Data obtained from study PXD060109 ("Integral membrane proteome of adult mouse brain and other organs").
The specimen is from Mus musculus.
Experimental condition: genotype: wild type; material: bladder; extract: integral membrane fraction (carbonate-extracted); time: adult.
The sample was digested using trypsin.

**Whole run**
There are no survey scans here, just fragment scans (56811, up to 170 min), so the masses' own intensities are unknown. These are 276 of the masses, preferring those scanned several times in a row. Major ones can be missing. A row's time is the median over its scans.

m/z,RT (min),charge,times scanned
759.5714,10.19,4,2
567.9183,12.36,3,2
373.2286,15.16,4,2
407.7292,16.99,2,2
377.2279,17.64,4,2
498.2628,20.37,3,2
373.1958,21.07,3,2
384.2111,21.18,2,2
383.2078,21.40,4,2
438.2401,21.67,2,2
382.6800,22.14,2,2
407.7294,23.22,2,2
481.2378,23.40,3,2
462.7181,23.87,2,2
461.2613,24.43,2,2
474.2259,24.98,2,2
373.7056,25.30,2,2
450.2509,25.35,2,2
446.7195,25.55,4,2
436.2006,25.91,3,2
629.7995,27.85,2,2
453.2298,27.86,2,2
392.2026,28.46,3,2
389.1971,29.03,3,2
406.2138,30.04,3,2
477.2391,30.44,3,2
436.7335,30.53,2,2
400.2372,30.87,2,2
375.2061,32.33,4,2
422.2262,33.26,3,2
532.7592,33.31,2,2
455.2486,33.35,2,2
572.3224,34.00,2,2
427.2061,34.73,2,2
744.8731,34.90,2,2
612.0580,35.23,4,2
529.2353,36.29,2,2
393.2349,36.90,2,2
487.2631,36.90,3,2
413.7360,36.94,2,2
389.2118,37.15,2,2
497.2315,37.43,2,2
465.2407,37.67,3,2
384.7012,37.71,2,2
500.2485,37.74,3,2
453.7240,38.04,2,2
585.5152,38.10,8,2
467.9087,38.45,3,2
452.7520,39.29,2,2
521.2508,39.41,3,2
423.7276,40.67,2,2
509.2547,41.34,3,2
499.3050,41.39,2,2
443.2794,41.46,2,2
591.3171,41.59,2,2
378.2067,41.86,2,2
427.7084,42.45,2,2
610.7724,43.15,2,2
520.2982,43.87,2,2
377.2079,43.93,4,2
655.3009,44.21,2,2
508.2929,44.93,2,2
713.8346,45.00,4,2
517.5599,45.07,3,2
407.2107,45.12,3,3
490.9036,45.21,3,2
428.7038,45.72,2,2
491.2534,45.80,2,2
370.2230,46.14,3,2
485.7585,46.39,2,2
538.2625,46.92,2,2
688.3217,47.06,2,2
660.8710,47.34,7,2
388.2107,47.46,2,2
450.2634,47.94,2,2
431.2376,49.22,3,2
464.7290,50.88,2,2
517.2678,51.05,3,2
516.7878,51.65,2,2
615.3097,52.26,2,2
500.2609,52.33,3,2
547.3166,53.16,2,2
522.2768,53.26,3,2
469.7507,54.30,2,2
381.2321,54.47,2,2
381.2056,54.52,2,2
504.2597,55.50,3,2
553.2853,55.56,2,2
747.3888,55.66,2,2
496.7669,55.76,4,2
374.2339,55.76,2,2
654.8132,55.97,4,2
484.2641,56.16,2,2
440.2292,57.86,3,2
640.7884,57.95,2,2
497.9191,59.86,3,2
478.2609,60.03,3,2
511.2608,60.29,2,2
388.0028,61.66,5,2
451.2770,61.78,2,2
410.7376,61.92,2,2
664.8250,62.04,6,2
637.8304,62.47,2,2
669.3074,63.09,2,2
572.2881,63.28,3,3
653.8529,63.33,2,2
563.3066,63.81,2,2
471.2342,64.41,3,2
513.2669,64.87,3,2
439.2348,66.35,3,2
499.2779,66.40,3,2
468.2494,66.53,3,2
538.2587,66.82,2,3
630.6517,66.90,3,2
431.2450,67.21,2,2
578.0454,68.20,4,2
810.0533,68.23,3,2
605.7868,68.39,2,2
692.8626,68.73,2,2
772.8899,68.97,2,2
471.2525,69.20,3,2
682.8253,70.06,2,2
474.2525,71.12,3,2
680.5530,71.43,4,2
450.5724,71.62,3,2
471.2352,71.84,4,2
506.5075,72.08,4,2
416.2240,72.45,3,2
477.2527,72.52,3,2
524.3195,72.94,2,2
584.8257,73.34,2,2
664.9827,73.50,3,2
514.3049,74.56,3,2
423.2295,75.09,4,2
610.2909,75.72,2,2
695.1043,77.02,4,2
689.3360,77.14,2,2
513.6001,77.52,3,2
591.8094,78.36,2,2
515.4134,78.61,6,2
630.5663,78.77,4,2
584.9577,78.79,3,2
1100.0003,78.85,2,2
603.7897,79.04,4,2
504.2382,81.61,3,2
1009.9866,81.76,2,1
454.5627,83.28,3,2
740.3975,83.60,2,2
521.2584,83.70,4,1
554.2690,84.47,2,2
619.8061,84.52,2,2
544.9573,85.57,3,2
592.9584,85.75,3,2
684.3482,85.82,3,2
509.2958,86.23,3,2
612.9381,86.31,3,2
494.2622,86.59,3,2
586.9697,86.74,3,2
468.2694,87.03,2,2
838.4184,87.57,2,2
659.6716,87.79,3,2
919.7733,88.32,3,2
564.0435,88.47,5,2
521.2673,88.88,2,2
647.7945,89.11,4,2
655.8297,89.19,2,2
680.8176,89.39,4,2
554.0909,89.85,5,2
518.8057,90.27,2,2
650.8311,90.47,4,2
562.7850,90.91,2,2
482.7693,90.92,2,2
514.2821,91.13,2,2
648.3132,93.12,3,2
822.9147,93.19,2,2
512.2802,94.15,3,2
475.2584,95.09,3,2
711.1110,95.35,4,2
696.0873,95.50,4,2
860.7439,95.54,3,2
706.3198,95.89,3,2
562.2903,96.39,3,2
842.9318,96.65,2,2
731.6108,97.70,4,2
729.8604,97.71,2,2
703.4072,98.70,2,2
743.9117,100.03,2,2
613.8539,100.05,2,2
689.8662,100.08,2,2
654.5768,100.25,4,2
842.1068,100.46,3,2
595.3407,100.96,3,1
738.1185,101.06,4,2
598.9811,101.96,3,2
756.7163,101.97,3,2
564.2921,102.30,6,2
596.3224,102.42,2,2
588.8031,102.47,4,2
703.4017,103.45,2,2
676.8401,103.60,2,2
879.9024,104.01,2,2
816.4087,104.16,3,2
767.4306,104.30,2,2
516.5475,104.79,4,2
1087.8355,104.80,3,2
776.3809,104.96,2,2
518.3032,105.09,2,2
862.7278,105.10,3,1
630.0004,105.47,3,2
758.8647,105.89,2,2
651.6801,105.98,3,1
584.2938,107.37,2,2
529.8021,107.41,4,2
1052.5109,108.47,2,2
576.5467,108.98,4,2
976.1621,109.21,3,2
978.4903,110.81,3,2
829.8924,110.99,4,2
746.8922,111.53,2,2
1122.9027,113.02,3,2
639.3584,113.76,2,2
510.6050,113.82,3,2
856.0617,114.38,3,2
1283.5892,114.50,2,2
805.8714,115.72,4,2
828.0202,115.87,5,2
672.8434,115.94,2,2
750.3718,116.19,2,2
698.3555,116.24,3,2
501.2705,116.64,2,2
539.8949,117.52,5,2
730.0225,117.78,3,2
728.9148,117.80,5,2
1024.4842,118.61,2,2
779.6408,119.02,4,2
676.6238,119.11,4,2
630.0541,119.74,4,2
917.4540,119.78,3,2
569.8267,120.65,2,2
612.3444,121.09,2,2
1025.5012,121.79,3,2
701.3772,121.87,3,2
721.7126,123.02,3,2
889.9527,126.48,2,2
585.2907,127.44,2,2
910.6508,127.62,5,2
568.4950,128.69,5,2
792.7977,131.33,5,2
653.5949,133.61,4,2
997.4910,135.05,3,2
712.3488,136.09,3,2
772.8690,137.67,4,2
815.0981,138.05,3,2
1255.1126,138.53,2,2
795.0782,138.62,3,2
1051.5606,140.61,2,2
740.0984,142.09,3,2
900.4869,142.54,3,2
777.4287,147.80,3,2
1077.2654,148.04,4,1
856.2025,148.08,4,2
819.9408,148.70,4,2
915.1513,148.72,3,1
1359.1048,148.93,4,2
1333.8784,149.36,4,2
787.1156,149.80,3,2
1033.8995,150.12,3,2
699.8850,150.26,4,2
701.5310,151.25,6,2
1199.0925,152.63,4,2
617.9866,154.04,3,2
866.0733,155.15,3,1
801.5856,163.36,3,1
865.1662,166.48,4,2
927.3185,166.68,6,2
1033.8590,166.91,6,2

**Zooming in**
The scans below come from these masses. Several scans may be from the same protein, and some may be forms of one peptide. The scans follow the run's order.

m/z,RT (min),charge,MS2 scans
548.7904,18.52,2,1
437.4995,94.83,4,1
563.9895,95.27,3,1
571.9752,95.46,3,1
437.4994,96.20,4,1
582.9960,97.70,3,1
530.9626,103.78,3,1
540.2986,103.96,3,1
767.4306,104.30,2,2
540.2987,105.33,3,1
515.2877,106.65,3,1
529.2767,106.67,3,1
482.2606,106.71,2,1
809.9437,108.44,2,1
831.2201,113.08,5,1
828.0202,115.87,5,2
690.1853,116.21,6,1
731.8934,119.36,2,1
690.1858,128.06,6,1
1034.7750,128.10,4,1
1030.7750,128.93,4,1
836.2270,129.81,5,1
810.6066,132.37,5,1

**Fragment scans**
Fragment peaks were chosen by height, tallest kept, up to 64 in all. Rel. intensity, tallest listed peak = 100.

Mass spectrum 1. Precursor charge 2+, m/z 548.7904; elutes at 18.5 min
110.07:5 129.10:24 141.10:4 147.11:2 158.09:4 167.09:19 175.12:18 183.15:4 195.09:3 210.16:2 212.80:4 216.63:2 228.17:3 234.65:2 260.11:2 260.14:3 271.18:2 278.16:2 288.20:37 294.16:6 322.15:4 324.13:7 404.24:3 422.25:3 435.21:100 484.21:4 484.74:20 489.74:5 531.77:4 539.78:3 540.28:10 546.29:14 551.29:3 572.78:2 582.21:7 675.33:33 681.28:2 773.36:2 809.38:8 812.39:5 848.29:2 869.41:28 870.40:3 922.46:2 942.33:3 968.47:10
Ions assigned: y1 +R 175.12 | y2 +I 288.20 | y4 +EE 546.29 | y5 +E 675.33 | y6 +H[Carbamidomethyl] 869.41 | y6^2+ 435.21 | y7 +V 968.47 | y7^2+ 484.74 | b2 +KV 228.17 | b3 +H[Carbamidomethyl] 422.25 | b4 +E 551.29 | b6 +EE 809.38 | b7 +I 922.46 | y1-17 158.09 | y2-17 271.18 | b2-18 210.16 | b3-18 404.24 | parent-17^2+ 540.28 | internal VH[Carbamidomethyl] 294.16 | internal H[Carbamidomethyl]E 324.13 | internal H[Carbamidomethyl]EEE 582.21 | imm H 110.07
Suggested sequence: KVH[Carbamidomethyl]EEEIR
ID confidence: 0.90
Not ruled out: none close

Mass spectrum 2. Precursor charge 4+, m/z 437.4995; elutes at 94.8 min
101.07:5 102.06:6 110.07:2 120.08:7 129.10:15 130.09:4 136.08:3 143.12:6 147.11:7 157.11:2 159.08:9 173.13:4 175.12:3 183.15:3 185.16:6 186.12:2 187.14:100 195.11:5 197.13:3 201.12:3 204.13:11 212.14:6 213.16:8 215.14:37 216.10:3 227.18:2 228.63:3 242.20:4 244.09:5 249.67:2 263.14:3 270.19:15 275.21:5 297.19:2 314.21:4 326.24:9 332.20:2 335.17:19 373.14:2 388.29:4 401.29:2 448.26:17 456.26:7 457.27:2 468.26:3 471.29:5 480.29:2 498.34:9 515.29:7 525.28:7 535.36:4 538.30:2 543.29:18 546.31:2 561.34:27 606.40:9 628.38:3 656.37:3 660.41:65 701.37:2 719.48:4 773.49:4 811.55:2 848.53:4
Ions assigned: y1 +K 147.11 | y2 +K 275.21 | y3 +L 388.29 | y4 +F 535.36 | y5 +A 606.40 | y6 +I 719.48 | y7 +E 848.53 | y9^2+ +NE 546.31 | b2 +RI 270.19 | b3 +E[Carbamidomethyl] 456.26 | b3^2+ 228.63 | b4 +S 543.29 | b5 +L 656.37 | y1-18 129.10 | y1-17 130.09 | y8-18^2+ 480.29 | b4-18 525.28 | b4-18^2+ 263.14 | a2 242.20 | a4 515.29 | a5 628.38 | internal IAF 332.20 | internal NEE 373.14 | imm E 102.06 | imm F 120.08
Suggested sequence: RIE[Carbamidomethyl]SLNEEIAFLKK
ID confidence: 0.85
Not ruled out: [Carbamidomethyl]-RIESLNEEIAFLKK, probability 0.05

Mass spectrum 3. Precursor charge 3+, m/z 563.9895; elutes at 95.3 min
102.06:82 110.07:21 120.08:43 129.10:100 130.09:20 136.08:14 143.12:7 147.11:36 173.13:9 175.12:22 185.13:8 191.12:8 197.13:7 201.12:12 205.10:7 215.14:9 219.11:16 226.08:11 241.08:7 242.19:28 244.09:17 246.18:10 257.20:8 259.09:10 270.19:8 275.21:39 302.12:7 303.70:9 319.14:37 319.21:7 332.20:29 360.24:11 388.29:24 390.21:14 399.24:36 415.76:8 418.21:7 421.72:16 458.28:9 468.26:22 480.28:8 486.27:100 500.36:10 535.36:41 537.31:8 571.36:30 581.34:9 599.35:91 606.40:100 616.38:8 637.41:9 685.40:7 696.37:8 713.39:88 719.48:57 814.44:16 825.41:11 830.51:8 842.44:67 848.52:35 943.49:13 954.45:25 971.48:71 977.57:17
Compared with scan 2, the neutral mass is about 57.02 Da lighter. Shared peaks include that scan's b2, y1, y2, y3, y4, y5, y6 and y7. Moved by the same mass: scan 2's b3 to 399.24, b4 to 486.27, b5 to 599.35.
Ions assigned: y1 +K 147.11 | y2 +K 275.21 | y3 +L 388.29 | y4 +F 535.36 | y5 +A 606.40 | y5^2+ 303.70 | y6 +I 719.48 | y6^2+ 360.24 | y7 +E 848.52 | y8 +E 977.57 | b2 +RI 270.19 | b3 +E 399.24 | b4 +S 486.27 | b5 +L 599.35 | b6 +N 713.39 | b7 +E 842.44 | b7^2+ 421.72 | b8 +E 971.48 | y1-18 129.10 | y1-17 130.09 | y2-18 257.20 | y7-18 830.51 | y7-18^2+ 415.76 | y8-18^2+ 480.28 | b3-18^2+ 191.12 | b4-18 468.26 | b5-18 581.34 | b6-17 696.37 | b7-17 825.41 | b8-17 954.45 | a5 571.36 | a6 685.40 | a7 814.44 | a8 943.49 | internal SL-28 173.13 | internal IA 185.13 | internal SL 201.12 | internal AF 219.11 | internal NE-18 226.08 | internal EE-18 241.08 | internal LK 242.19 | internal NE 244.09 | internal EE 259.09 | internal IAF 332.20 | imm E 102.06 | imm F 120.08
Suggested sequence: RIESLNEEIAFLKK
ID confidence: 0.99
Not ruled out: none close

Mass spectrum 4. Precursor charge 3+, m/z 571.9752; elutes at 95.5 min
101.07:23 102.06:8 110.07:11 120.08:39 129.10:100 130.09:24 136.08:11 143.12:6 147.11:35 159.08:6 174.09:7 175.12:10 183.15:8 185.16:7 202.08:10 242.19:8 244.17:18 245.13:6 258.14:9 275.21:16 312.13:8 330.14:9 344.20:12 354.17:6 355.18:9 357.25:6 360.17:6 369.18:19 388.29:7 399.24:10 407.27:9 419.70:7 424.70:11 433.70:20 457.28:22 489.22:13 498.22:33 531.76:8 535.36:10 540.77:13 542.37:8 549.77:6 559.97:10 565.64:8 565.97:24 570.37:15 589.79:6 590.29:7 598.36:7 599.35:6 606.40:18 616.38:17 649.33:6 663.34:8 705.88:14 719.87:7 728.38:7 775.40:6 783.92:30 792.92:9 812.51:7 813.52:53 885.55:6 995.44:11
Relative to scan 3, the neutral mass is about 23.96 Da heavier. The peaks in common include scan 3's b3, b5, y1, y2, y3, y4 and y5. Moved by the same mass, divided by the ion's charge: that scan's b7^2+ to 433.70, b8 to 995.44.
Ions assigned: y1 +K 147.11 | y2 +K 275.21 | y3 +L 388.29 | y4 +F 535.36 | y5 +A 606.40 | b3 +RIE 399.24 | b5 +SL 599.35 | b7^2+ +NE[Cation:Al] 433.70 | b8 +E 995.44 | b8^2+ 498.22 | b10^2+ +IA 590.29 | y1-18 129.10 | y1-17 130.09 | y9-17^2+ 549.77 | y11-18^2+ 649.33 | b7-18^2+ 424.70 | b8-18^2+ 489.22 | b13-18^2+ 775.40 | parent-18^3+ 565.97 | imm E 102.06 | imm F 120.08
Suggested sequence: RIESLNEEIAFLKK with an aluminium ion in place of three protons (+23.958 Da) (unlocalised)
ID confidence: 0.90
Not ruled out: none close

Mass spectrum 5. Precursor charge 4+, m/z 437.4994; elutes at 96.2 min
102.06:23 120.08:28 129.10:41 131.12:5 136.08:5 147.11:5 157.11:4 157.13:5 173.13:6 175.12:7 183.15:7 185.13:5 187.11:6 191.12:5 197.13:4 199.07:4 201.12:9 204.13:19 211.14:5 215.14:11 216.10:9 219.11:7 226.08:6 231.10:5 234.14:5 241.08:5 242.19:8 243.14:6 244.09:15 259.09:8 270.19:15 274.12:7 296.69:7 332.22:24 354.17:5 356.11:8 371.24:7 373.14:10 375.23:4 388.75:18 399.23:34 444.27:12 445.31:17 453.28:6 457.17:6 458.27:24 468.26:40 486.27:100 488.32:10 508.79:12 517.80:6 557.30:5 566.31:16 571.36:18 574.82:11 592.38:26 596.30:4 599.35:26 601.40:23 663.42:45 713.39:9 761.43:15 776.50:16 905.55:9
Ions assigned: y1 +K 147.11 | y3 +LK[Carbamidomethyl] 445.31 | y4 +F 592.38 | y4^2+ 296.69 | y5 +A 663.42 | y6 +I 776.50 | y6^2+ 388.75 | y7 +E 905.55 | y7^2+ 453.28 | y8^2+ +E 517.80 | y9^2+ +N 574.82 | b2 +RI 270.19 | b3 +E 399.23 | b4 +S 486.27 | b5 +L 599.35 | b6 +N 713.39 | y1-18 129.10 | y7-18^2+ 444.27 | y8-18^2+ 508.79 | y9-17^2+ 566.31 | b3-18^2+ 191.12 | b4-18 468.26 | a3 371.24 | a4 458.27 | a5 571.36 | internal IA-28 157.13 | internal SL-28 173.13 | internal IA 185.13 | internal SL 201.12 | internal NE-28 216.10 | internal AF 219.11 | internal NE-18 226.08 | internal EE-28 231.10 | internal EE-18 241.08 | internal NE 244.09 | internal EE 259.09 | internal NEE 373.14 | imm E 102.06 | imm F 120.08
Suggested sequence: RIESLNEEIAFLK[Carbamidomethyl]K
ID confidence: 0.50
Not ruled out: RIESLNEEIAFLKK[Carbamidomethyl], probability 0.25

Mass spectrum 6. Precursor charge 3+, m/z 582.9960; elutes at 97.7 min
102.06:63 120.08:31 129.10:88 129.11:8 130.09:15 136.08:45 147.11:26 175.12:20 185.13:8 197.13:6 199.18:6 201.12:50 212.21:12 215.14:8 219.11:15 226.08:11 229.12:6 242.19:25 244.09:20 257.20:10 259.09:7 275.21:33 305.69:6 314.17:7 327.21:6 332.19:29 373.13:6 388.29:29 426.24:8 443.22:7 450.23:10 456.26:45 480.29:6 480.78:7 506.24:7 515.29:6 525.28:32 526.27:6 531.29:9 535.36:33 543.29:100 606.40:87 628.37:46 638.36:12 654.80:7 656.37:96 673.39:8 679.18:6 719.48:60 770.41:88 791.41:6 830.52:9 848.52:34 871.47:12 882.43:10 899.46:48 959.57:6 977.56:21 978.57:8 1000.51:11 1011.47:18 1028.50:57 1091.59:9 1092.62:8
Same neutral mass as scan 2, at another charge, but 3 min later. A modification may sit on another residue here, which would move the fragments between the two sites. Recurring here: that scan's b5, y1, y2, y3, y4, y5, y6 and y7.
Ions assigned: y1 +K 147.11 | y2 +K 275.21 | y3 +L 388.29 | y4 +F 535.36 | y5 +A 606.40 | y6 +I 719.48 | y7 +E 848.52 | y8 +E 977.56 | b2 +[Carbamidomethyl]-RI 327.21 | b3 +E 456.26 | b4 +S 543.29 | b5 +L 656.37 | b6 +N 770.41 | b7 +E 899.46 | b7^2+ 450.23 | b8 +E 1028.50 | y1-18 129.10 | y1-17 130.09 | y2-18 257.20 | y7-18 830.52 | y8-18^2+ 480.29 | b4-18 525.28 | b5-18 638.36 | b7-17 882.43 | b8-17 1011.47 | b8-17^2+ 506.24 | a4 515.29 | internal IA 185.13 | internal SL 201.12 | internal AF 219.11 | internal NE-18 226.08 | internal LK 242.19 | internal NE 244.09 | internal EE 259.09 | internal EIA 314.17 | internal IAF 332.19 | internal NEE 373.13 | imm E 102.06 | imm F 120.08 | imm R 129.11
Suggested sequence: [Carbamidomethyl]-RIESLNEEIAFLKK
ID confidence: 0.70
Not ruled out: none close

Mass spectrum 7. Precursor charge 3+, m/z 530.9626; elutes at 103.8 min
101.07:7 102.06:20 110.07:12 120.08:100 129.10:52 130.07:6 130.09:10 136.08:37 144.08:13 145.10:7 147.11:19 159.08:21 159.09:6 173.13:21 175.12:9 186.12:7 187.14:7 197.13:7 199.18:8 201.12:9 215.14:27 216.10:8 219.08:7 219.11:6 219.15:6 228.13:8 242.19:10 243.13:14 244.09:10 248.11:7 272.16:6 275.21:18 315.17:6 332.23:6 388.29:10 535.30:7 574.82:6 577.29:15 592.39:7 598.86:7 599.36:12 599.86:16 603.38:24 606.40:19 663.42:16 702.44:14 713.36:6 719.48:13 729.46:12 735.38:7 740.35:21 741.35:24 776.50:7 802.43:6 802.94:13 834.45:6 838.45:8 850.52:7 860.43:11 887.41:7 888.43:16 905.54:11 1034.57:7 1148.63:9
Compared with scan 3, this peptide measures about 99.08 Da lighter. The peaks in common include that scan's y1, y2, y3, y5 and y6.
Ions assigned: y1 +K 147.11 | y2 +K 275.21 | y3 +L 388.29 | y5 +AF 606.40 | y6 +I 719.48 | y7 +E[Carbamidomethyl] 905.54 | y8 +E 1034.57 | y9 +N 1148.63 | y9^2+ 574.82 | b2 +IE 243.13 | y1-18 129.10 | y1-17 130.09 | y6-17 702.44 | a2 215.14 | internal SLN 315.17 | imm E 102.06 | imm F 120.08
Suggested sequence: IESLNEE[Carbamidomethyl]IAFLKK
ID confidence: 0.50
Not ruled out: IESLNEEIAFLK[Carbamidomethyl]K, probability 0.10

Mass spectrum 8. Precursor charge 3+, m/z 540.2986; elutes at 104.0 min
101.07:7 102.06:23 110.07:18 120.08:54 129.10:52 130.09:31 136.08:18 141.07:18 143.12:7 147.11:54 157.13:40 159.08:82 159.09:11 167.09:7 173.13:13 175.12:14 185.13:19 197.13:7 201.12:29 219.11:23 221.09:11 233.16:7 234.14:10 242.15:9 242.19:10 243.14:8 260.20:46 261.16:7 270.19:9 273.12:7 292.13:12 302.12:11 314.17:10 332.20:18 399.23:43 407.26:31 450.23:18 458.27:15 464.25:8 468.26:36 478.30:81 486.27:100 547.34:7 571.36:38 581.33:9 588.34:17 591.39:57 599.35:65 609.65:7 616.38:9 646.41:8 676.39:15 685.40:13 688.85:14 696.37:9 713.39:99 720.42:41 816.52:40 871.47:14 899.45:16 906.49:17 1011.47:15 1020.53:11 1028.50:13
Relative to scan 3, this peptide measures about 71.07 Da lighter. The peaks in common include scan 3's b2, b3, b4, b5, b6 and y1. Moved by the same mass: that scan's y8 to 906.49 (y7 here).
Ions assigned: y1 +K 147.11 | y2 +L 260.20 | y3 +F 407.26 | y4 +A 478.30 | y5 +I 591.39 | y6 +E 720.42 | y7 +E[Carbamidomethyl] 906.49 | y8 +N 1020.53 | b2 +RI 270.19 | b3 +E 399.23 | b4 +S 486.27 | b5 +L 599.35 | b6 +N 713.39 | b7 +E[Carbamidomethyl] 899.45 | b7^2+ 450.23 | b8 +E 1028.50 | y1-18 129.10 | y1-17 130.09 | b4-18 468.26 | b6-17 696.37 | b8-17 1011.47 | a4 458.27 | a6 685.40 | internal IA-28 157.13 | internal SL-28 173.13 | internal IA 185.13 | internal SL 201.12 | internal AF 219.11 | internal FL-28 233.16 | internal FL 261.16 | internal EIA 314.17 | internal IAF 332.20 | imm E 102.06 | imm F 120.08
Suggested sequence: RIESLNE[Carbamidomethyl]EIAFLK
ID confidence: 0.90
Not ruled out: none close

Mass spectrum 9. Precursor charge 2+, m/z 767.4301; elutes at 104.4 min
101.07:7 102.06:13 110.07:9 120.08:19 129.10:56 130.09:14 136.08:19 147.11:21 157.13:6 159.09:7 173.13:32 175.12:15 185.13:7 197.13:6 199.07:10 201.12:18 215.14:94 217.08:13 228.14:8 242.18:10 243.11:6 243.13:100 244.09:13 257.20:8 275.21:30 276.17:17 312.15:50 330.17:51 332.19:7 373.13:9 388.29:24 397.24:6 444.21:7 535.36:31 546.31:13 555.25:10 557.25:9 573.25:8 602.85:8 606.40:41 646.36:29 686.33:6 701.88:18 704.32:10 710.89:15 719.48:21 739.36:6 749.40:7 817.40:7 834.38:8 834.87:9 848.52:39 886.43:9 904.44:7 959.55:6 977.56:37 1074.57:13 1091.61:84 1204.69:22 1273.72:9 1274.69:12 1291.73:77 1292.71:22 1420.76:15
Compared with scan 3, the neutral mass is about 156.10 Da lighter. Recurring here: scan 3's y1, y2, y3, y4, y5, y6, y7 and y8. Shifted by that mass: that scan's b3 to 243.13 (b2 here), b4 to 330.17 (b3 here), b7 to 686.33 (b6 here).
Ions assigned: y1 +K 147.11 | y2 +K 275.21 | y3 +L 388.29 | y4 +F 535.36 | y5 +A 606.40 | y6 +I 719.48 | y7 +E 848.52 | y8 +E 977.56 | y9 +N 1091.61 | y9^2+ 546.31 | y10 +L 1204.69 | y10^2+ 602.85 | y11 +S 1291.73 | y11^2+ 646.36 | y12 +E 1420.76 | y12^2+ 710.89 | b2 +IE 243.13 | b3 +S 330.17 | b6 +LNE 686.33 | y1-18 129.10 | y1-17 130.09 | y2-18 257.20 | y8-18 959.55 | y9-17 1074.57 | y11-18 1273.72 | y11-17 1274.69 | y12-18^2+ 701.88 | b3-18 312.15 | a2 215.14 | internal IA-28 157.13 | internal SL-28 173.13 | internal IA 185.13 | internal ES-18 199.07 | internal SL 201.12 | internal ES 217.08 | internal LN 228.14 | internal LK 242.18 | internal NE 244.09 | internal IAF 332.19 | internal NEE 373.13 | internal ESLN 444.21 | imm E 102.06 | imm F 120.08
Suggested sequence: IESLNEEIAFLKK
ID confidence: 0.99
Not ruled out: none close

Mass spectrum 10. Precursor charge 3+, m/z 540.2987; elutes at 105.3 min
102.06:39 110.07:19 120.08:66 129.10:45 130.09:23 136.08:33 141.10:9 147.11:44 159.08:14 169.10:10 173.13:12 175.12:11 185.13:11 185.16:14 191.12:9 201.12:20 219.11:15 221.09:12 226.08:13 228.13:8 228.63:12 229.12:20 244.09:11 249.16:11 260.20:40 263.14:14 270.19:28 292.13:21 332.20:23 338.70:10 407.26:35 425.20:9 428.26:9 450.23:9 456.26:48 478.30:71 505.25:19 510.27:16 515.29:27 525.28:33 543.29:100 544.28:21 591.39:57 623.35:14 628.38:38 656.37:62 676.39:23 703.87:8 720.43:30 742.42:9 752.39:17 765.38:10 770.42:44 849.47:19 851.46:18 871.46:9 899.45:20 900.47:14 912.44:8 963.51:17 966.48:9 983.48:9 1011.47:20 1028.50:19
The same precursor as scan 8. A modification may sit on another residue here, which would move the fragments between the two sites. The peaks in common include scan 8's b7^2+, b8, y1, y2, y3, y4, y5 and y6.
Ions assigned: y1 +K 147.11 | y2 +L 260.20 | y3 +F 407.26 | y4 +A 478.30 | y5 +I 591.39 | y6 +E 720.43 | y7 +E 849.47 | y8 +N 963.51 | b2 +RI 270.19 | b3 +E[Carbamidomethyl] 456.26 | b3^2+ 228.63 | b4 +S 543.29 | b5 +L 656.37 | b6 +N 770.42 | b7 +E 899.45 | b7^2+ 450.23 | b8 +E 1028.50 | y1-18 129.10 | y1-17 130.09 | b4-18 525.28 | b4-18^2+ 263.14 | b8-17 1011.47 | a3 428.26 | a4 515.29 | a5 628.38 | a6 742.42 | a7 871.46 | internal SL-28 173.13 | internal IA 185.13 | internal AF-28 191.12 | internal SL 201.12 | internal AF 219.11 | internal NE-18 226.08 | internal LN 228.13 | internal NE 244.09 | internal IAF 332.20 | imm E 102.06 | imm F 120.08
Suggested sequence: RIE[Carbamidomethyl]SLNEEIAFLK
ID confidence: 0.75
Not ruled out: [Carbamidomethyl]-RIESLNEEIAFLK, probability 0.15

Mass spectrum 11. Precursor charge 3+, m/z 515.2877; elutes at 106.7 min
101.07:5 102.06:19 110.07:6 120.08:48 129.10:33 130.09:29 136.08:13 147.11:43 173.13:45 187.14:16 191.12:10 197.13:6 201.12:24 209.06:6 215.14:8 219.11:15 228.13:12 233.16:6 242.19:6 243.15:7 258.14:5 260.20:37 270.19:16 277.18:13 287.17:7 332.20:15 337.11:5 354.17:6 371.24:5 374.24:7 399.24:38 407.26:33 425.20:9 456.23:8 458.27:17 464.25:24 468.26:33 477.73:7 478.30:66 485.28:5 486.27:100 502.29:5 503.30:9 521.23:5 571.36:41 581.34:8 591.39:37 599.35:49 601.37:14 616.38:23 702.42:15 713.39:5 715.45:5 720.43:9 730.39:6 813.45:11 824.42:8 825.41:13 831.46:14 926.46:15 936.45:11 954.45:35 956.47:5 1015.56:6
Compared with scan 8, the neutral mass is about 75.03 Da lighter. Shared peaks include that scan's b5, b6, y1, y2, y3, y4, y5 and y6. Shifted by that mass: scan 8's b7 to 824.42, y7 to 831.46.
Ions assigned: y1 +K 147.11 | y2 +L 260.20 | y3 +F 407.26 | y4 +A 478.30 | y5 +I 591.39 | y6 +E 720.43 | y7 +E[Dehydrated] 831.46 | b2 +RI 270.19 | b3 +E 399.24 | b4 +S 486.27 | b5 +L 599.35 | b6 +N 713.39 | b7 +E[Dehydrated] 824.42 | y1-18 129.10 | y1-17 130.09 | y2-18 242.19 | y6-18 702.42 | y7-18 813.45 | y8-18^2+ 464.25 | b3-18^2+ 191.12 | b4-18 468.26 | b5-18 581.34 | b8-17 936.45 | a3 371.24 | a4 458.27 | a5 571.36 | internal SL-28 173.13 | internal SL 201.12 | internal AF 219.11 | internal LN 228.13 | internal IAF 332.20 | internal E[Dehydrated]EI 354.17 | internal E[Dehydrated]EIA 425.20 | imm E 102.06 | imm F 120.08
Suggested sequence: RIESLNE[Dehydrated]EIAFLK
ID confidence: 0.80
Not ruled out: RIESLNEE[Dehydrated]IAFLK, probability 0.10

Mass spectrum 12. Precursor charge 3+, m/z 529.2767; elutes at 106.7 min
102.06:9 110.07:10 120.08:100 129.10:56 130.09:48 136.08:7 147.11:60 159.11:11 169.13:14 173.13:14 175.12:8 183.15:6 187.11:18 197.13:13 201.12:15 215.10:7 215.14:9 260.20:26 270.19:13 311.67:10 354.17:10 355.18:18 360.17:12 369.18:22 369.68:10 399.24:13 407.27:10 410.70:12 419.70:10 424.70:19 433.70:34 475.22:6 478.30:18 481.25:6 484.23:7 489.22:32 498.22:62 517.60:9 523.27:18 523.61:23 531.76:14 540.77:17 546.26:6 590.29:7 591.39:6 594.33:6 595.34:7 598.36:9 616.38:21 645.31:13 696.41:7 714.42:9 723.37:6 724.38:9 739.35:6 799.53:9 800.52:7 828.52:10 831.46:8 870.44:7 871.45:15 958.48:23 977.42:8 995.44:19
Relative to scan 8, this peptide measures about 33.07 Da lighter. The peaks in common include scan 8's b2, y1, y2, y3, y4 and y5. Shifted by that mass, divided by the ion's charge: scan 8's b7^2+ to 433.70, b8 to 995.44.
Ions assigned: y1 +K 147.11 | y2 +L 260.20 | y3 +F 407.27 | y4 +A 478.30 | y5 +I 591.39 | b2 +RI 270.19 | b6^2+ 369.18 | b7^2+ +E 433.70 | b8 +E 995.44 | b8^2+ 498.22 | b10^2+ +IA 590.29 | y1-18 129.10 | y1-17 130.09 | y7-18 831.46 | b6-18^2+ 360.17 | b7-18^2+ 424.70 | b8-18 977.42 | b8-18^2+ 489.22 | parent-18^3+ 523.27 | internal SL-28 173.13 | internal SL 201.12 | imm E 102.06 | imm F 120.08 | parent-18^3+ 13C 523.61
Suggested sequence: RIESLNEEIAFLK + an aluminium ion in place of three protons (+23.958 Da) (site open)
ID confidence: 0.90
Not ruled out: none close

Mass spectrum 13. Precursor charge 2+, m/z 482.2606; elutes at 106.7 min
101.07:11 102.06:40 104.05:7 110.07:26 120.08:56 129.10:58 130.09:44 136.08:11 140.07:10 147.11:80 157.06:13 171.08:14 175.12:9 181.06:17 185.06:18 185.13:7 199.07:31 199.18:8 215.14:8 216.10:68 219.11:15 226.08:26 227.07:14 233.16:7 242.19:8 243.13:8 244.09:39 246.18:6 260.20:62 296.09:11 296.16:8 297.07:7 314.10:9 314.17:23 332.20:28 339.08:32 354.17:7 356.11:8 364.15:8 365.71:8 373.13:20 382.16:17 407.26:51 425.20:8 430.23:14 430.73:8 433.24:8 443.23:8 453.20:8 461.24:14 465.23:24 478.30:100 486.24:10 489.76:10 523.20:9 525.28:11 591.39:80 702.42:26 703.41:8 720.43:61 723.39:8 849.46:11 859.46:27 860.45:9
Compared with scan 8, this peptide measures about 655.37 Da lighter. Recurring here: scan 8's y1, y2, y3, y4, y5 and y6. Shifted by that mass: scan 8's b7 to 244.09 (b2 here), b8 to 373.13 (b3 here).
Ions assigned: y1 +K 147.11 | y2 +L 260.20 | y3 +F 407.26 | y4 +A 478.30 | y5 +I 591.39 | y6 +E 720.43 | y7 +E 849.46 | b2 +NE 244.09 | b3 +E 373.13 | y1-18 129.10 | y1-17 130.09 | y2-18 242.19 | y6-18 702.42 | y6-17 703.41 | b2-18 226.08 | b2-17 227.07 | b3-17 356.11 | a2 216.10 | internal IA 185.13 | internal EI-28 215.14 | internal AF 219.11 | internal EI 243.13 | internal EIA-18 296.16 | internal EIA 314.17 | internal IAF 332.20 | internal EIAF 461.24 | imm E 102.06 | imm F 120.08
Suggested sequence: NEEIAFLK
ID confidence: 0.99
Not ruled out: none close

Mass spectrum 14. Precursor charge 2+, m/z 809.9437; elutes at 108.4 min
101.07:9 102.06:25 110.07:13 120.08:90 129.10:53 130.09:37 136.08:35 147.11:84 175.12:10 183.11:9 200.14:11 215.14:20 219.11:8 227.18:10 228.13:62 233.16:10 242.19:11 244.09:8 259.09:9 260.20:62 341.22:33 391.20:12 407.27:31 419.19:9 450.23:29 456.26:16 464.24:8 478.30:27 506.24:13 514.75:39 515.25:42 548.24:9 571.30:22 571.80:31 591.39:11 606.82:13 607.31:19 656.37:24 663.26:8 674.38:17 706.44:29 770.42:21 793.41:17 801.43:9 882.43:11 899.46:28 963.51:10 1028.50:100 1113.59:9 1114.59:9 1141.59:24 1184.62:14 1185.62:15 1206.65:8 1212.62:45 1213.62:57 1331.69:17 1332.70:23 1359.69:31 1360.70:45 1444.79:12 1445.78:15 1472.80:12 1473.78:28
Same neutral mass as scan 8, at another charge, but 4 min later. A modification may sit on another residue here, which would move the fragments between the two sites. Shared peaks include that scan's b7, b7^2+, b8, y1, y2, y3, y4 and y5.
Ions assigned: y1 +K 147.11 | y2 +L 260.20 | y3 +F 407.27 | y4 +A 478.30 | y5 +I 591.39 | y8 +NEE 963.51 | b3 +RIE[Carbamidomethyl] 456.26 | b5 +SL 656.37 | b6 +N 770.42 | b7 +E 899.46 | b7^2+ 450.23 | b8 +E 1028.50 | b8^2+ 514.75 | b9 +I 1141.59 | b9^2+ 571.30 | b10 +A 1212.62 | b10^2+ 606.82 | b11 +F 1359.69 | y1-18 129.10 | y1-17 130.09 | y2-18 242.19 | y11-18 1331.69 | b7-17 882.43 | b8-17^2+ 506.24 | a9 1113.59 | a10 1184.62 | parent-17^2+ 801.43 | internal LN-28 200.14 | internal AF 219.11 | internal LN 228.13 | internal NE 244.09 | internal EE 259.09 | imm E 102.06 | imm F 120.08 | b8^2+ 13C 515.25 | b9^2+ 13C 571.80 | b10^2+ 13C 607.31 | a9 13C 1114.59 | a10 13C 1185.62 | b10 13C 1213.62 | y11-18 13C 1332.70 | b11 13C 1360.70
Suggested sequence: RIE[Carbamidomethyl]SLNEEIAFLK
ID confidence: 0.60
Not ruled out: [Carbamidomethyl]-RIESLNEEIAFLK, probability 0.05

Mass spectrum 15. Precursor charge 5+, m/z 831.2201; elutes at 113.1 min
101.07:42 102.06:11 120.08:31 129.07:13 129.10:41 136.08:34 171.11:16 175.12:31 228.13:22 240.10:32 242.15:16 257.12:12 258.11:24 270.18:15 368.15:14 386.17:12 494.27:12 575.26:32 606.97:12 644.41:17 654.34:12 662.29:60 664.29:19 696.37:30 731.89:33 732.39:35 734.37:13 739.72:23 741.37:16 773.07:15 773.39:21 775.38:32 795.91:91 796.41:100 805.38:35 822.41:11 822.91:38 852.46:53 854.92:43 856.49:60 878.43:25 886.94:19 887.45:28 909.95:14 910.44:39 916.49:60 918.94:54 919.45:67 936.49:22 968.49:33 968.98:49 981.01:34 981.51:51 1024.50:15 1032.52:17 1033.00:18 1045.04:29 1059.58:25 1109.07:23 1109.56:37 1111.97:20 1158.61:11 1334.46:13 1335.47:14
Ions assigned: y1 +R 175.12 | y6 644.41 | y8 +PD 856.49 | y14^2+ 805.38 | y15^2+ +V 854.92 | y16^2+ +Q 918.94 | y17^2+ +V 968.49 | y18^2+ +Q 1032.52 | b4 494.27 | b11^2+ 696.37 | b12^2+ +A 731.89 | b13^2+ +Q 795.91 | b14^2+ +L 852.46 | b15^2+ +Q 916.49 | b16^2+ +E 981.01 | b16^3+ 654.34 | b17^2+ +Q 1045.04 | b18^2+ +Q 1109.07 | b18^3+ 739.72 | b19^2+ +V 1158.61 | y14-64^2+ 773.39 | y15-64^2+ 822.91 | y16-18^2+ 909.95 | y16-17^2+ 910.44 | internal QEQ-18 368.15 | internal QEQ 386.17 | imm Q 101.07 | imm E 102.06 | b12^2+ 13C 732.39 | b13^2+ 13C 796.41 | y16^2+ 13C 919.45 | y17^2+ 13C 968.98 | b16^2+ 13C 981.51 | b18^2+ 13C 1109.56
Suggested sequence: KVHEEEIRELQAQLQEQQVQVEM[Oxidation]DM[Oxidation]SKPDLTAALR
ID confidence: 0.90
Not ruled out: none close

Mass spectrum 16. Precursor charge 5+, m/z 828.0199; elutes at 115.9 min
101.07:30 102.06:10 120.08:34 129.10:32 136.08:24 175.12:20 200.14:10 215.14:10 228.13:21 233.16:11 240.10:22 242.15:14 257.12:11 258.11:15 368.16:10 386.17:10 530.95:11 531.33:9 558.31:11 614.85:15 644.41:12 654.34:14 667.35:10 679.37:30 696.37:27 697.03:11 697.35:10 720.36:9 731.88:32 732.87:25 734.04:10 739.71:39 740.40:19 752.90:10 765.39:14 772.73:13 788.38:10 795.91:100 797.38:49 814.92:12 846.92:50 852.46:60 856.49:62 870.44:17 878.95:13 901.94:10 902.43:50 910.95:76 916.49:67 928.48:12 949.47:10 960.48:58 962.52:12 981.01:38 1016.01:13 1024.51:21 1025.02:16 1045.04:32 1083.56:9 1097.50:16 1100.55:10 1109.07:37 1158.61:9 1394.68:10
Against scan 15, the neutral mass is about 16.00 Da lighter. The peaks in common include that scan's b16^2+, b16^3+, b17^2+, b18^2+, b18^3+, y1, y6 and y8. Shifted by that mass, divided by the ion's charge: scan 15's y14^2+ to 797.38, y15^2+ to 846.92, y16^2+ to 910.95, y17^2+ to 960.48, y18^2+ to 1024.51.
Ions assigned: y1 +R 175.12 | y5 531.33 | y6 +L 644.41 | y8 +PD 856.49 | y12^2+ 667.35 | y13^2+ +M 732.87 | y14^2+ +E 797.38 | y15^2+ +V 846.92 | y16^2+ +Q 910.95 | y17^2+ +V 960.48 | y18^2+ +Q 1024.51 | b11^2+ 696.37 | b12^2+ +A 731.88 | b13^2+ +Q 795.91 | b13^3+ 530.95 | b14^2+ +L 852.46 | b15^2+ +Q 916.49 | b16^2+ +E 981.01 | b16^3+ 654.34 | b17^2+ +Q 1045.04 | b17^3+ 697.03 | b18^2+ +Q 1109.07 | b18^3+ 739.71 | b19^3+ +V 772.73 | y14-64^2+ 765.39 | y14-18^2+ 788.38 | y15-64^2+ 814.92 | y16-64^2+ 878.95 | y16-18^2+ 901.94 | y16-17^2+ 902.43 | y17-64^2+ 928.48 | y18-17^2+ 1016.01 | b18-17^2+ 1100.55 | internal QV-28 200.14 | internal LT 215.14 | internal QV 228.13 | internal QE-18 240.10 | internal LQ 242.15 | internal QQ 257.12 | internal QE 258.11 | internal QEQ-18 368.16 | internal QEQ 386.17 | imm Q 101.07 | imm E 102.06
Suggested sequence: KVHEEEIRELQAQLQEQQVQVEMDM[Oxidation]SKPDLTAALR
ID confidence: 0.80
Not ruled out: KVHEEEIRELQAQLQEQQVQVEM[Oxidation]DMSKPDLTAALR, probability 0.15

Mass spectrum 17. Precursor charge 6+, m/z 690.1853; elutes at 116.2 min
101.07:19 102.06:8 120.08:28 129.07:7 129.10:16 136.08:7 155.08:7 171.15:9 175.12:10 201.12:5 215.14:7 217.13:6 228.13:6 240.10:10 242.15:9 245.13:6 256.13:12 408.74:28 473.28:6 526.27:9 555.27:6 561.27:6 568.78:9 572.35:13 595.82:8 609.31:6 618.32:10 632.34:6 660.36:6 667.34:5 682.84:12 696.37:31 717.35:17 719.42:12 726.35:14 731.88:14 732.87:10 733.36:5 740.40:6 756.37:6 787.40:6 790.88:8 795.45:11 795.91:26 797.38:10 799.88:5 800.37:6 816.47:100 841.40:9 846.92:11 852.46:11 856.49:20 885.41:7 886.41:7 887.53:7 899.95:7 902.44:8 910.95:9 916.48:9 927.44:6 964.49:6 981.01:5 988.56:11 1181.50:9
Against scan 15, this peptide measures about 16.00 Da lighter. Shared peaks include scan 15's b11^2+, b12^2+, b13^2+, b14^2+, b15^2+, b16^2+, y1 and y8. Moved by the same mass, divided by the ion's charge: that scan's y14^2+ to 797.38, y15^2+ to 846.92, y16^2+ to 910.95.
Ions assigned: y1 +R 175.12 | y8 856.49 | y12^2+ 667.34 | y13^2+ +M 732.87 | y14^2+ +E 797.38 | y15^2+ +V 846.92 | y16^2+ +Q 910.95 | b10^2+ 632.34 | b11^2+ +Q 696.37 | b12^2+ +A 731.88 | b13^2+ +Q 795.91 | b14^2+ +L 852.46 | b15^2+ +Q 916.48 | b16^2+ +E 981.01 | y16-17^2+ 902.44 | b13-17^2+ 787.40 | imm Q 101.07 | imm E 102.06
Suggested sequence: KVHEEEIRELQAQLQEQQVQVEMDM[Oxidation]SKPDLTAALR
ID confidence: 0.65
Not ruled out: KVHEEEIRELQAQLQEQQVQVEM[Oxidation]DMSKPDLTAALR, probability 0.25
Likely also present: EIGHKNPSAMAVESFTATAPFVQIGR, charge 4, m/z 690.35; its peaks: y4 473.28 | y5 572.35 | y6 719.42 | y7 816.47 | y9 988.56

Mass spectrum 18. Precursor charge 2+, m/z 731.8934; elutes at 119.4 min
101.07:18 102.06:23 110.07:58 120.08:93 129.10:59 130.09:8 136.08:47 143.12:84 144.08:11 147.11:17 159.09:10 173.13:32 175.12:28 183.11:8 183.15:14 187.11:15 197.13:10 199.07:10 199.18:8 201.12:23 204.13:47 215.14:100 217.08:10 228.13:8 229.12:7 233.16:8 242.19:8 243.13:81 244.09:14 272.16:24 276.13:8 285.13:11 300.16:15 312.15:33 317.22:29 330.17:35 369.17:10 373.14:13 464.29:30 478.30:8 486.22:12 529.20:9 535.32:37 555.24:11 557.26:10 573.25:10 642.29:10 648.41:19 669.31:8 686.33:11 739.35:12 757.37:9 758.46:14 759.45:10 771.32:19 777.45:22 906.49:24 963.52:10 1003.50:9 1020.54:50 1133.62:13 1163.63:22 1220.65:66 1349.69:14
Ions assigned: none
Suggested sequence: not identified

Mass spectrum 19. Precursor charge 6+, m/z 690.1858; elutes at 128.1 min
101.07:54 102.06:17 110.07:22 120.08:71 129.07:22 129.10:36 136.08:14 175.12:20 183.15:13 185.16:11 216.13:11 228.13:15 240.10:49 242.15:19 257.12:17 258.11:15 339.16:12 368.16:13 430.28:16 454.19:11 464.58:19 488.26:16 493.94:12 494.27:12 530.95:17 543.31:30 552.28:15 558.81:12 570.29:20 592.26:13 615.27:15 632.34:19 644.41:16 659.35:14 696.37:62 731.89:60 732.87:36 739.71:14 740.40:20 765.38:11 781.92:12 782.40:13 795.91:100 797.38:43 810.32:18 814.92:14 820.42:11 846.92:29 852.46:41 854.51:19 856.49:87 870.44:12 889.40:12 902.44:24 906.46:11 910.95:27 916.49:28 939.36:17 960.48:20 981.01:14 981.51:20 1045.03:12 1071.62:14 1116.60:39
Compared with scan 15, the neutral mass is about 15.99 Da lighter. Shared peaks include scan 15's b14^2+, b15^2+, b16^2+, b17^2+, b18^3+, y1, y6 and y8. Shifted by that mass, divided by the ion's charge: scan 15's y14^2+ to 797.38, y15^2+ to 846.92, y16^2+ to 910.95, y17^2+ to 960.48.
Ions assigned: y1 +R 175.12 | y4 +AAL 430.28 | y6 +LT 644.41 | y8 +PD 856.49 | y10 +SK 1071.62 | y12^2+ +DM 659.35 | y14^2+ +EM[Oxidation] 797.38 | y15^2+ +V 846.92 | y16^2+ +Q 910.95 | y17^2+ +V 960.48 | b4 494.27 | b10^2+ 632.34 | b11^2+ +Q 696.37 | b11^3+ 464.58 | b12^2+ +A 731.89 | b12^3+ 488.26 | b13^2+ +Q 795.91 | b13^3+ 530.95 | b14^2+ +L 852.46 | b15^2+ +Q 916.49 | b16^2+ +E 981.01 | b17^2+ +Q 1045.03 | b18^3+ +Q 739.71 | y14-64^2+ 765.38 | y15-64^2+ 814.92 | y16-17^2+ 902.44 | internal SK 216.13 | internal QV 228.13 | internal QE-18 240.10 | internal LQ 242.15 | internal QQ 257.12 | internal QE 258.11 | imm Q 101.07 | imm E 102.06 | imm H 110.07 | b16^2+ 13C 981.51
Suggested sequence: KVHEEEIRELQAQLQEQQVQVEM[Oxidation]DMSKPDLTAALR
ID confidence: 0.75
Not ruled out: KVHEEEIRELQAQLQEQQVQVEMDM[Oxidation]SKPDLTAALR, probability 0.25

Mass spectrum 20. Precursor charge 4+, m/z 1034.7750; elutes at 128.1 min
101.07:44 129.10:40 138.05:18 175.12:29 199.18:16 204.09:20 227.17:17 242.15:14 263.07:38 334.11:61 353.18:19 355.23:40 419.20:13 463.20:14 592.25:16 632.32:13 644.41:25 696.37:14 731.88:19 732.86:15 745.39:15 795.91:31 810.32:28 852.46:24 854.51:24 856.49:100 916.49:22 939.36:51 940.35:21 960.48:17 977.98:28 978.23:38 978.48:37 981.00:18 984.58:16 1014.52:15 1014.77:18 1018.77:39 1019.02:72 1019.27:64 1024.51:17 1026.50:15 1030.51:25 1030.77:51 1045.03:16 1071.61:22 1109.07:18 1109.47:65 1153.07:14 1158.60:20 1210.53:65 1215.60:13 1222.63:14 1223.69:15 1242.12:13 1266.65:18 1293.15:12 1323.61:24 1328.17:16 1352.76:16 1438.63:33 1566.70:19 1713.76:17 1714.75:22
Ions assigned: y1 +R 175.12 | y6 644.41 | y8 +PD 856.49 | y9 +K 984.58 | y10 +S 1071.61 | y13^2+ +M[Oxidation]DM 732.86 | y17^2+ 960.48 | y18^2+ +Q 1024.51 | y20^2+ +EQ 1153.07 | y33^4+ 977.98 | b11^2+ 696.37 | b12^2+ +A 731.88 | b13^2+ +Q 795.91 | b14^2+ +L 852.46 | b15^2+ +Q 916.49 | b16^2+ +E 981.00 | b17^2+ +Q 1045.03 | b18^2+ +Q 1109.07 | b19^2+ +V 1158.60 | b20^2+ +Q 1222.63 | b22-17^2+ 1328.17 | parent-64^4+ 1018.77 | parent-17^4+ 1030.51 | internal DMS 334.11 | imm Q 101.07 | y33^4+ 13C 978.23 | y33^4+ 13C2 978.48 | parent-64^4+ 13C 1019.02 | parent-64^4+ 13C2 1019.27 | parent-17^4+ 13C 1030.77
Suggested sequence: KVHEEEIRELQAQLQEQQVQVEM[Oxidation]DMSKPDLTAALR
ID confidence: 0.45
Not ruled out: KVHEEEIRELQAQLQEQQVQVEMDM[Oxidation]SKPDLTAALR, probability 0.40
Likely also present: LLQFQDLTGIESMEQC[Carbamidomethyl]R, charge 2, m/z 1034.50; its peaks: b2 227.17 | b3 355.23 | y3 463.20 | y4 592.25 | b6 745.39 | y6 810.32 | y7 939.36 | y9 1109.47 | y10 1210.53 | y11 1323.61 | y12 1438.63 | y13 1566.70 | y14 1713.76

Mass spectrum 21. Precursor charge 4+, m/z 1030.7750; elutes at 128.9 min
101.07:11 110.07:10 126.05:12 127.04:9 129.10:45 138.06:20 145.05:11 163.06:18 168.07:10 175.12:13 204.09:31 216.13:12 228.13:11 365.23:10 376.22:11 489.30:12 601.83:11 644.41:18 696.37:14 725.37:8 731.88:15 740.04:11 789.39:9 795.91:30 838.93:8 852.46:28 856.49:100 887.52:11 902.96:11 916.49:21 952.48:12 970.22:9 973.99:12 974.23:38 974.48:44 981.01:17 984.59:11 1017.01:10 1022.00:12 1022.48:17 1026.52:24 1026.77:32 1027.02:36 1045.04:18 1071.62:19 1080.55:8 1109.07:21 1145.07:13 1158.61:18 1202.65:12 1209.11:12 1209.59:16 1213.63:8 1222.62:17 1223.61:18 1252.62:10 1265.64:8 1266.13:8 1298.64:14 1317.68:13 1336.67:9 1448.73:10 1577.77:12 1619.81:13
Against scan 15, this peptide measures about 31.99 Da lighter. Shared peaks include scan 15's b15^2+, b16^2+, b17^2+, b18^2+, b19^2+, y1, y6 and y8. Shifted by that mass, divided by the ion's charge: scan 15's y14^2+ to 789.39, y15^2+ to 838.93, y16^2+ to 902.96, y17^2+ to 952.48.
Ions assigned: y1 +R 175.12 | y6 644.41 | y8 +PD 856.49 | y9 +K 984.59 | y10 +S 1071.62 | y11 +M 1202.65 | y11^2+ 601.83 | y12 +D 1317.68 | y13 +M 1448.73 | y14 +E 1577.77 | y14^2+ 789.39 | y15^2+ +V 838.93 | y16^2+ +Q 902.96 | y17^2+ +V 952.48 | y19^2+ +QQ 1080.55 | y20^2+ +E 1145.07 | y21^2+ +Q 1209.11 | y22^2+ +L 1265.64 | y31^3+ 1209.59 | y32^3+ +E 1252.62 | y33^4+ +H 973.99 | b3 +KVH 365.23 | b11^2+ 696.37 | b12^2+ +A 731.88 | b13^2+ +Q 795.91 | b14^2+ +L 852.46 | b15^2+ +Q 916.49 | b16^2+ +E 981.01 | b17^2+ +Q 1045.04 | b18^2+ +Q 1109.07 | b19^2+ +V 1158.61 | b20^2+ +Q 1222.62 | b22^2+ +VE 1336.67 | y28-17^2+ 1619.81 | b20-18^2+ 1213.63 | parent-17^4+ 1026.52 | internal SK 216.13 | imm Q 101.07 | imm H 110.07 | y33^4+ 13C 974.23 | y33^4+ 13C2 974.48 | parent-17^4+ 13C 1026.77 | parent-17^4+ 13C2 1027.02
Suggested sequence: KVHEEEIRELQAQLQEQQVQVEMDMSKPDLTAALR
ID confidence: 0.99
Not ruled out: none close
Likely also present: LGGTIDDC[Carbamidomethyl]ELVEGLVLTQK, charge 2, m/z 1030.53; its peaks: b3 228.13 | y3 376.22 | y4 489.30 | y8 887.52

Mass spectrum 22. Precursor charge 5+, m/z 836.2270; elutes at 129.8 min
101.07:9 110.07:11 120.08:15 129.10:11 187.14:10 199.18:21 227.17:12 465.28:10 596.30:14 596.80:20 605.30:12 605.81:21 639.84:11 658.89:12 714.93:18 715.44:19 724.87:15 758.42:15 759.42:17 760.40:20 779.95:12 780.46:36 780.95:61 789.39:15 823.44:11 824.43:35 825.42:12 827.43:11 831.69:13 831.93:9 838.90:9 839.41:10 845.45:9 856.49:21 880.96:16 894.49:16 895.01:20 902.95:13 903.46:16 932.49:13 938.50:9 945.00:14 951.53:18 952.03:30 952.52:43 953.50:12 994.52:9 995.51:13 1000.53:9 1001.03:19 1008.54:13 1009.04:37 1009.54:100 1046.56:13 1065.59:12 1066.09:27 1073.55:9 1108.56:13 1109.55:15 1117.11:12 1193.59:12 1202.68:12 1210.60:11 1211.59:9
Ions assigned: y8 856.49 | y11 +MSK 1202.68 | y14^2+ +EMD 789.39 | y16^2+ +QV 902.95 | b11^2+ 724.87 | b12^2+ +A 760.40 | b13^2+ +Q 824.43 | b14^2+ +L 880.96 | b15^2+ +Q 945.00 | b17^2+ +EQ 1073.55 | b16-18^2+ 1000.53 | imm Q 101.07 | imm H 110.07 | y16^2+ 13C 903.46 | b16-18^2+ 13C 1001.03
Suggested sequence: KVH[Carbamidomethyl]EEEIRELQAQLQEQQVQVEMDMSKPDLTAALR
ID confidence: 0.15
Not ruled out: KVHEEEIRE[Carbamidomethyl]LQAQLQEQQVQVEMDMSKPDLTAALR, probability 0.05; KVHEEE[Carbamidomethyl]IRELQAQLQEQQVQVEMDMSKPDLTAALR, probability 0.05; KVHE[Carbamidomethyl]EEIRELQAQLQEQQVQVEMDMSKPDLTAALR, probability 0.05

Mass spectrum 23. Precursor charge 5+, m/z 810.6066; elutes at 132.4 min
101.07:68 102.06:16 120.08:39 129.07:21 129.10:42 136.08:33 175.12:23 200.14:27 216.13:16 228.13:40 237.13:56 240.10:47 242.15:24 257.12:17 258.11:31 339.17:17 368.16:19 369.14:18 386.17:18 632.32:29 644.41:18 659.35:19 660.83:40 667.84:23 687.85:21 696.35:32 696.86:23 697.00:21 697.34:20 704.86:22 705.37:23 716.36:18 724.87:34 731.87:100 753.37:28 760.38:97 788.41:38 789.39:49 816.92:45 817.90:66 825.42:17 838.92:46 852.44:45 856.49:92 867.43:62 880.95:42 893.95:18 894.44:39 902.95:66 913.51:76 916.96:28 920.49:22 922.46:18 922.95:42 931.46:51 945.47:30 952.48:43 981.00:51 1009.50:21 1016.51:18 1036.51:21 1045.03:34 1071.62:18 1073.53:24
Ions assigned: y1 +R 175.12 | y6 644.41 | y8 +PD 856.49 | y10 +SK 1071.62 | y12^2+ +DM 659.35 | y13^2+ +M 724.87 | y14^2+ +E 789.39 | y15^2+ +V 838.92 | y16^2+ +Q 902.95 | y17^2+ +V 952.48 | y18^2+ +Q 1016.51 | b2 +VH 237.13 | b10^2+ 660.83 | b11^2+ +A 696.35 | b12^2+ +Q 760.38 | b13^2+ +L 816.92 | b14^2+ +Q 880.95 | b15^2+ +E 945.47 | b16^2+ +Q 1009.50 | b17^2+ +Q 1073.53 | y16-18^2+ 893.95 | y16-17^2+ 894.44 | internal QEQ-18 368.16 | internal QEQ 386.17 | imm Q 101.07 | imm E 102.06
Suggested sequence: VHEE[Carbamidomethyl]EIRELQAQLQEQQVQVEMDMSKPDLTAALR
ID confidence: 0.15
Not ruled out: VHEEE[Carbamidomethyl]IRELQAQLQEQQVQVEMDMSKPDLTAALR, probability 0.15; VHE[Carbamidomethyl]EEIRELQAQLQEQQVQVEMDMSKPDLTAALR, probability 0.15; VHEEEIRE[Carbamidomethyl]LQAQLQEQQVQVEMDMSKPDLTAALR, probability 0.15

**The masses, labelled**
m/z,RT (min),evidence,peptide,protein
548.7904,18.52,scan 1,KVH[Carbamidomethyl]EEEIR,Des
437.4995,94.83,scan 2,RIE[Carbamidomethyl]SLNEEIAFLKK (site uncertain),Des
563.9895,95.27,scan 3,RIESLNEEIAFLKK,Des
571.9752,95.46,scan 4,"RIESLNEEIAFLKK and an aluminium ion in place of three protons (+23.958 Da), position not fixed by the fragments",Des
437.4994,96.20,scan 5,RIESLNEEIAFLK[Carbamidomethyl]K (only a guess),"Des, if the peptide is right"
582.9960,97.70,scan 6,[Carbamidomethyl]-RIESLNEEIAFLKK (uncertain),"Des, if the peptide is right"
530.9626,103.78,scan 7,IESLNEE[Carbamidomethyl]IAFLKK (uncertain),"Des, if the peptide is right"
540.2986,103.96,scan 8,RIESLNE[Carbamidomethyl]EIAFLK,Des
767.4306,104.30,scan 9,IESLNEEIAFLKK,Des
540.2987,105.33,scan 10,RIE[Carbamidomethyl]SLNEEIAFLK (site uncertain),Des
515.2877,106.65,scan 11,RIESLNE[Dehydrated]EIAFLK (site uncertain),Des
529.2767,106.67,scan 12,RIESLNEEIAFLK with an aluminium ion in place of three protons (+23.958 Da) (unlocalised),Des
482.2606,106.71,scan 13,NEEIAFLK,Des
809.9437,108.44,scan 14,RIE[Carbamidomethyl]SLNEEIAFLK (uncertain),"Des, if the peptide is right"
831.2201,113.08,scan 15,KVHEEEIRELQAQLQEQQVQVEM[Oxidation]DM[Oxidation]SKPDLTAALR,Des
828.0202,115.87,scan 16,KVHEEEIRELQAQLQEQQVQVEMDM[Oxidation]SKPDLTAALR (site uncertain),Des
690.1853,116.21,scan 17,KVHEEEIRELQAQLQEQQVQVEMDM[Oxidation]SKPDLTAALR (site uncertain),Des
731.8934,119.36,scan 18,unknown,-
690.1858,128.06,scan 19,KVHEEEIRELQAQLQEQQVQVEM[Oxidation]DMSKPDLTAALR (site uncertain),Des
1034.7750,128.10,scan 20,KVHEEEIRELQAQLQEQQVQVEM[Oxidation]DMSKPDLTAALR (site uncertain),Des
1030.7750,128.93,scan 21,KVHEEEIRELQAQLQEQQVQVEMDMSKPDLTAALR,Des
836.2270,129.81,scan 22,KVH[Carbamidomethyl]EEEIRELQAQLQEQQVQVEMDMSKPDLTAALR (only a guess),"Des, if the peptide is right"
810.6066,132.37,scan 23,VHEE[Carbamidomethyl]EIRELQAQLQEQQVQVEMDMSKPDLTAALR (only a guess),"Des, if the peptide is right"

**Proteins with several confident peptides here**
- Scans 1, 2, 3, 4, 8, 9, 10, 11, 12, 13, 15, 16, 17, 19, 20 and 21: 6 peptides of Desmin (Des, P31001). These scans cover residues 227-274 of its 469 residues. Scans 5, 6, 7, 14, 22 and 23 may belong here too.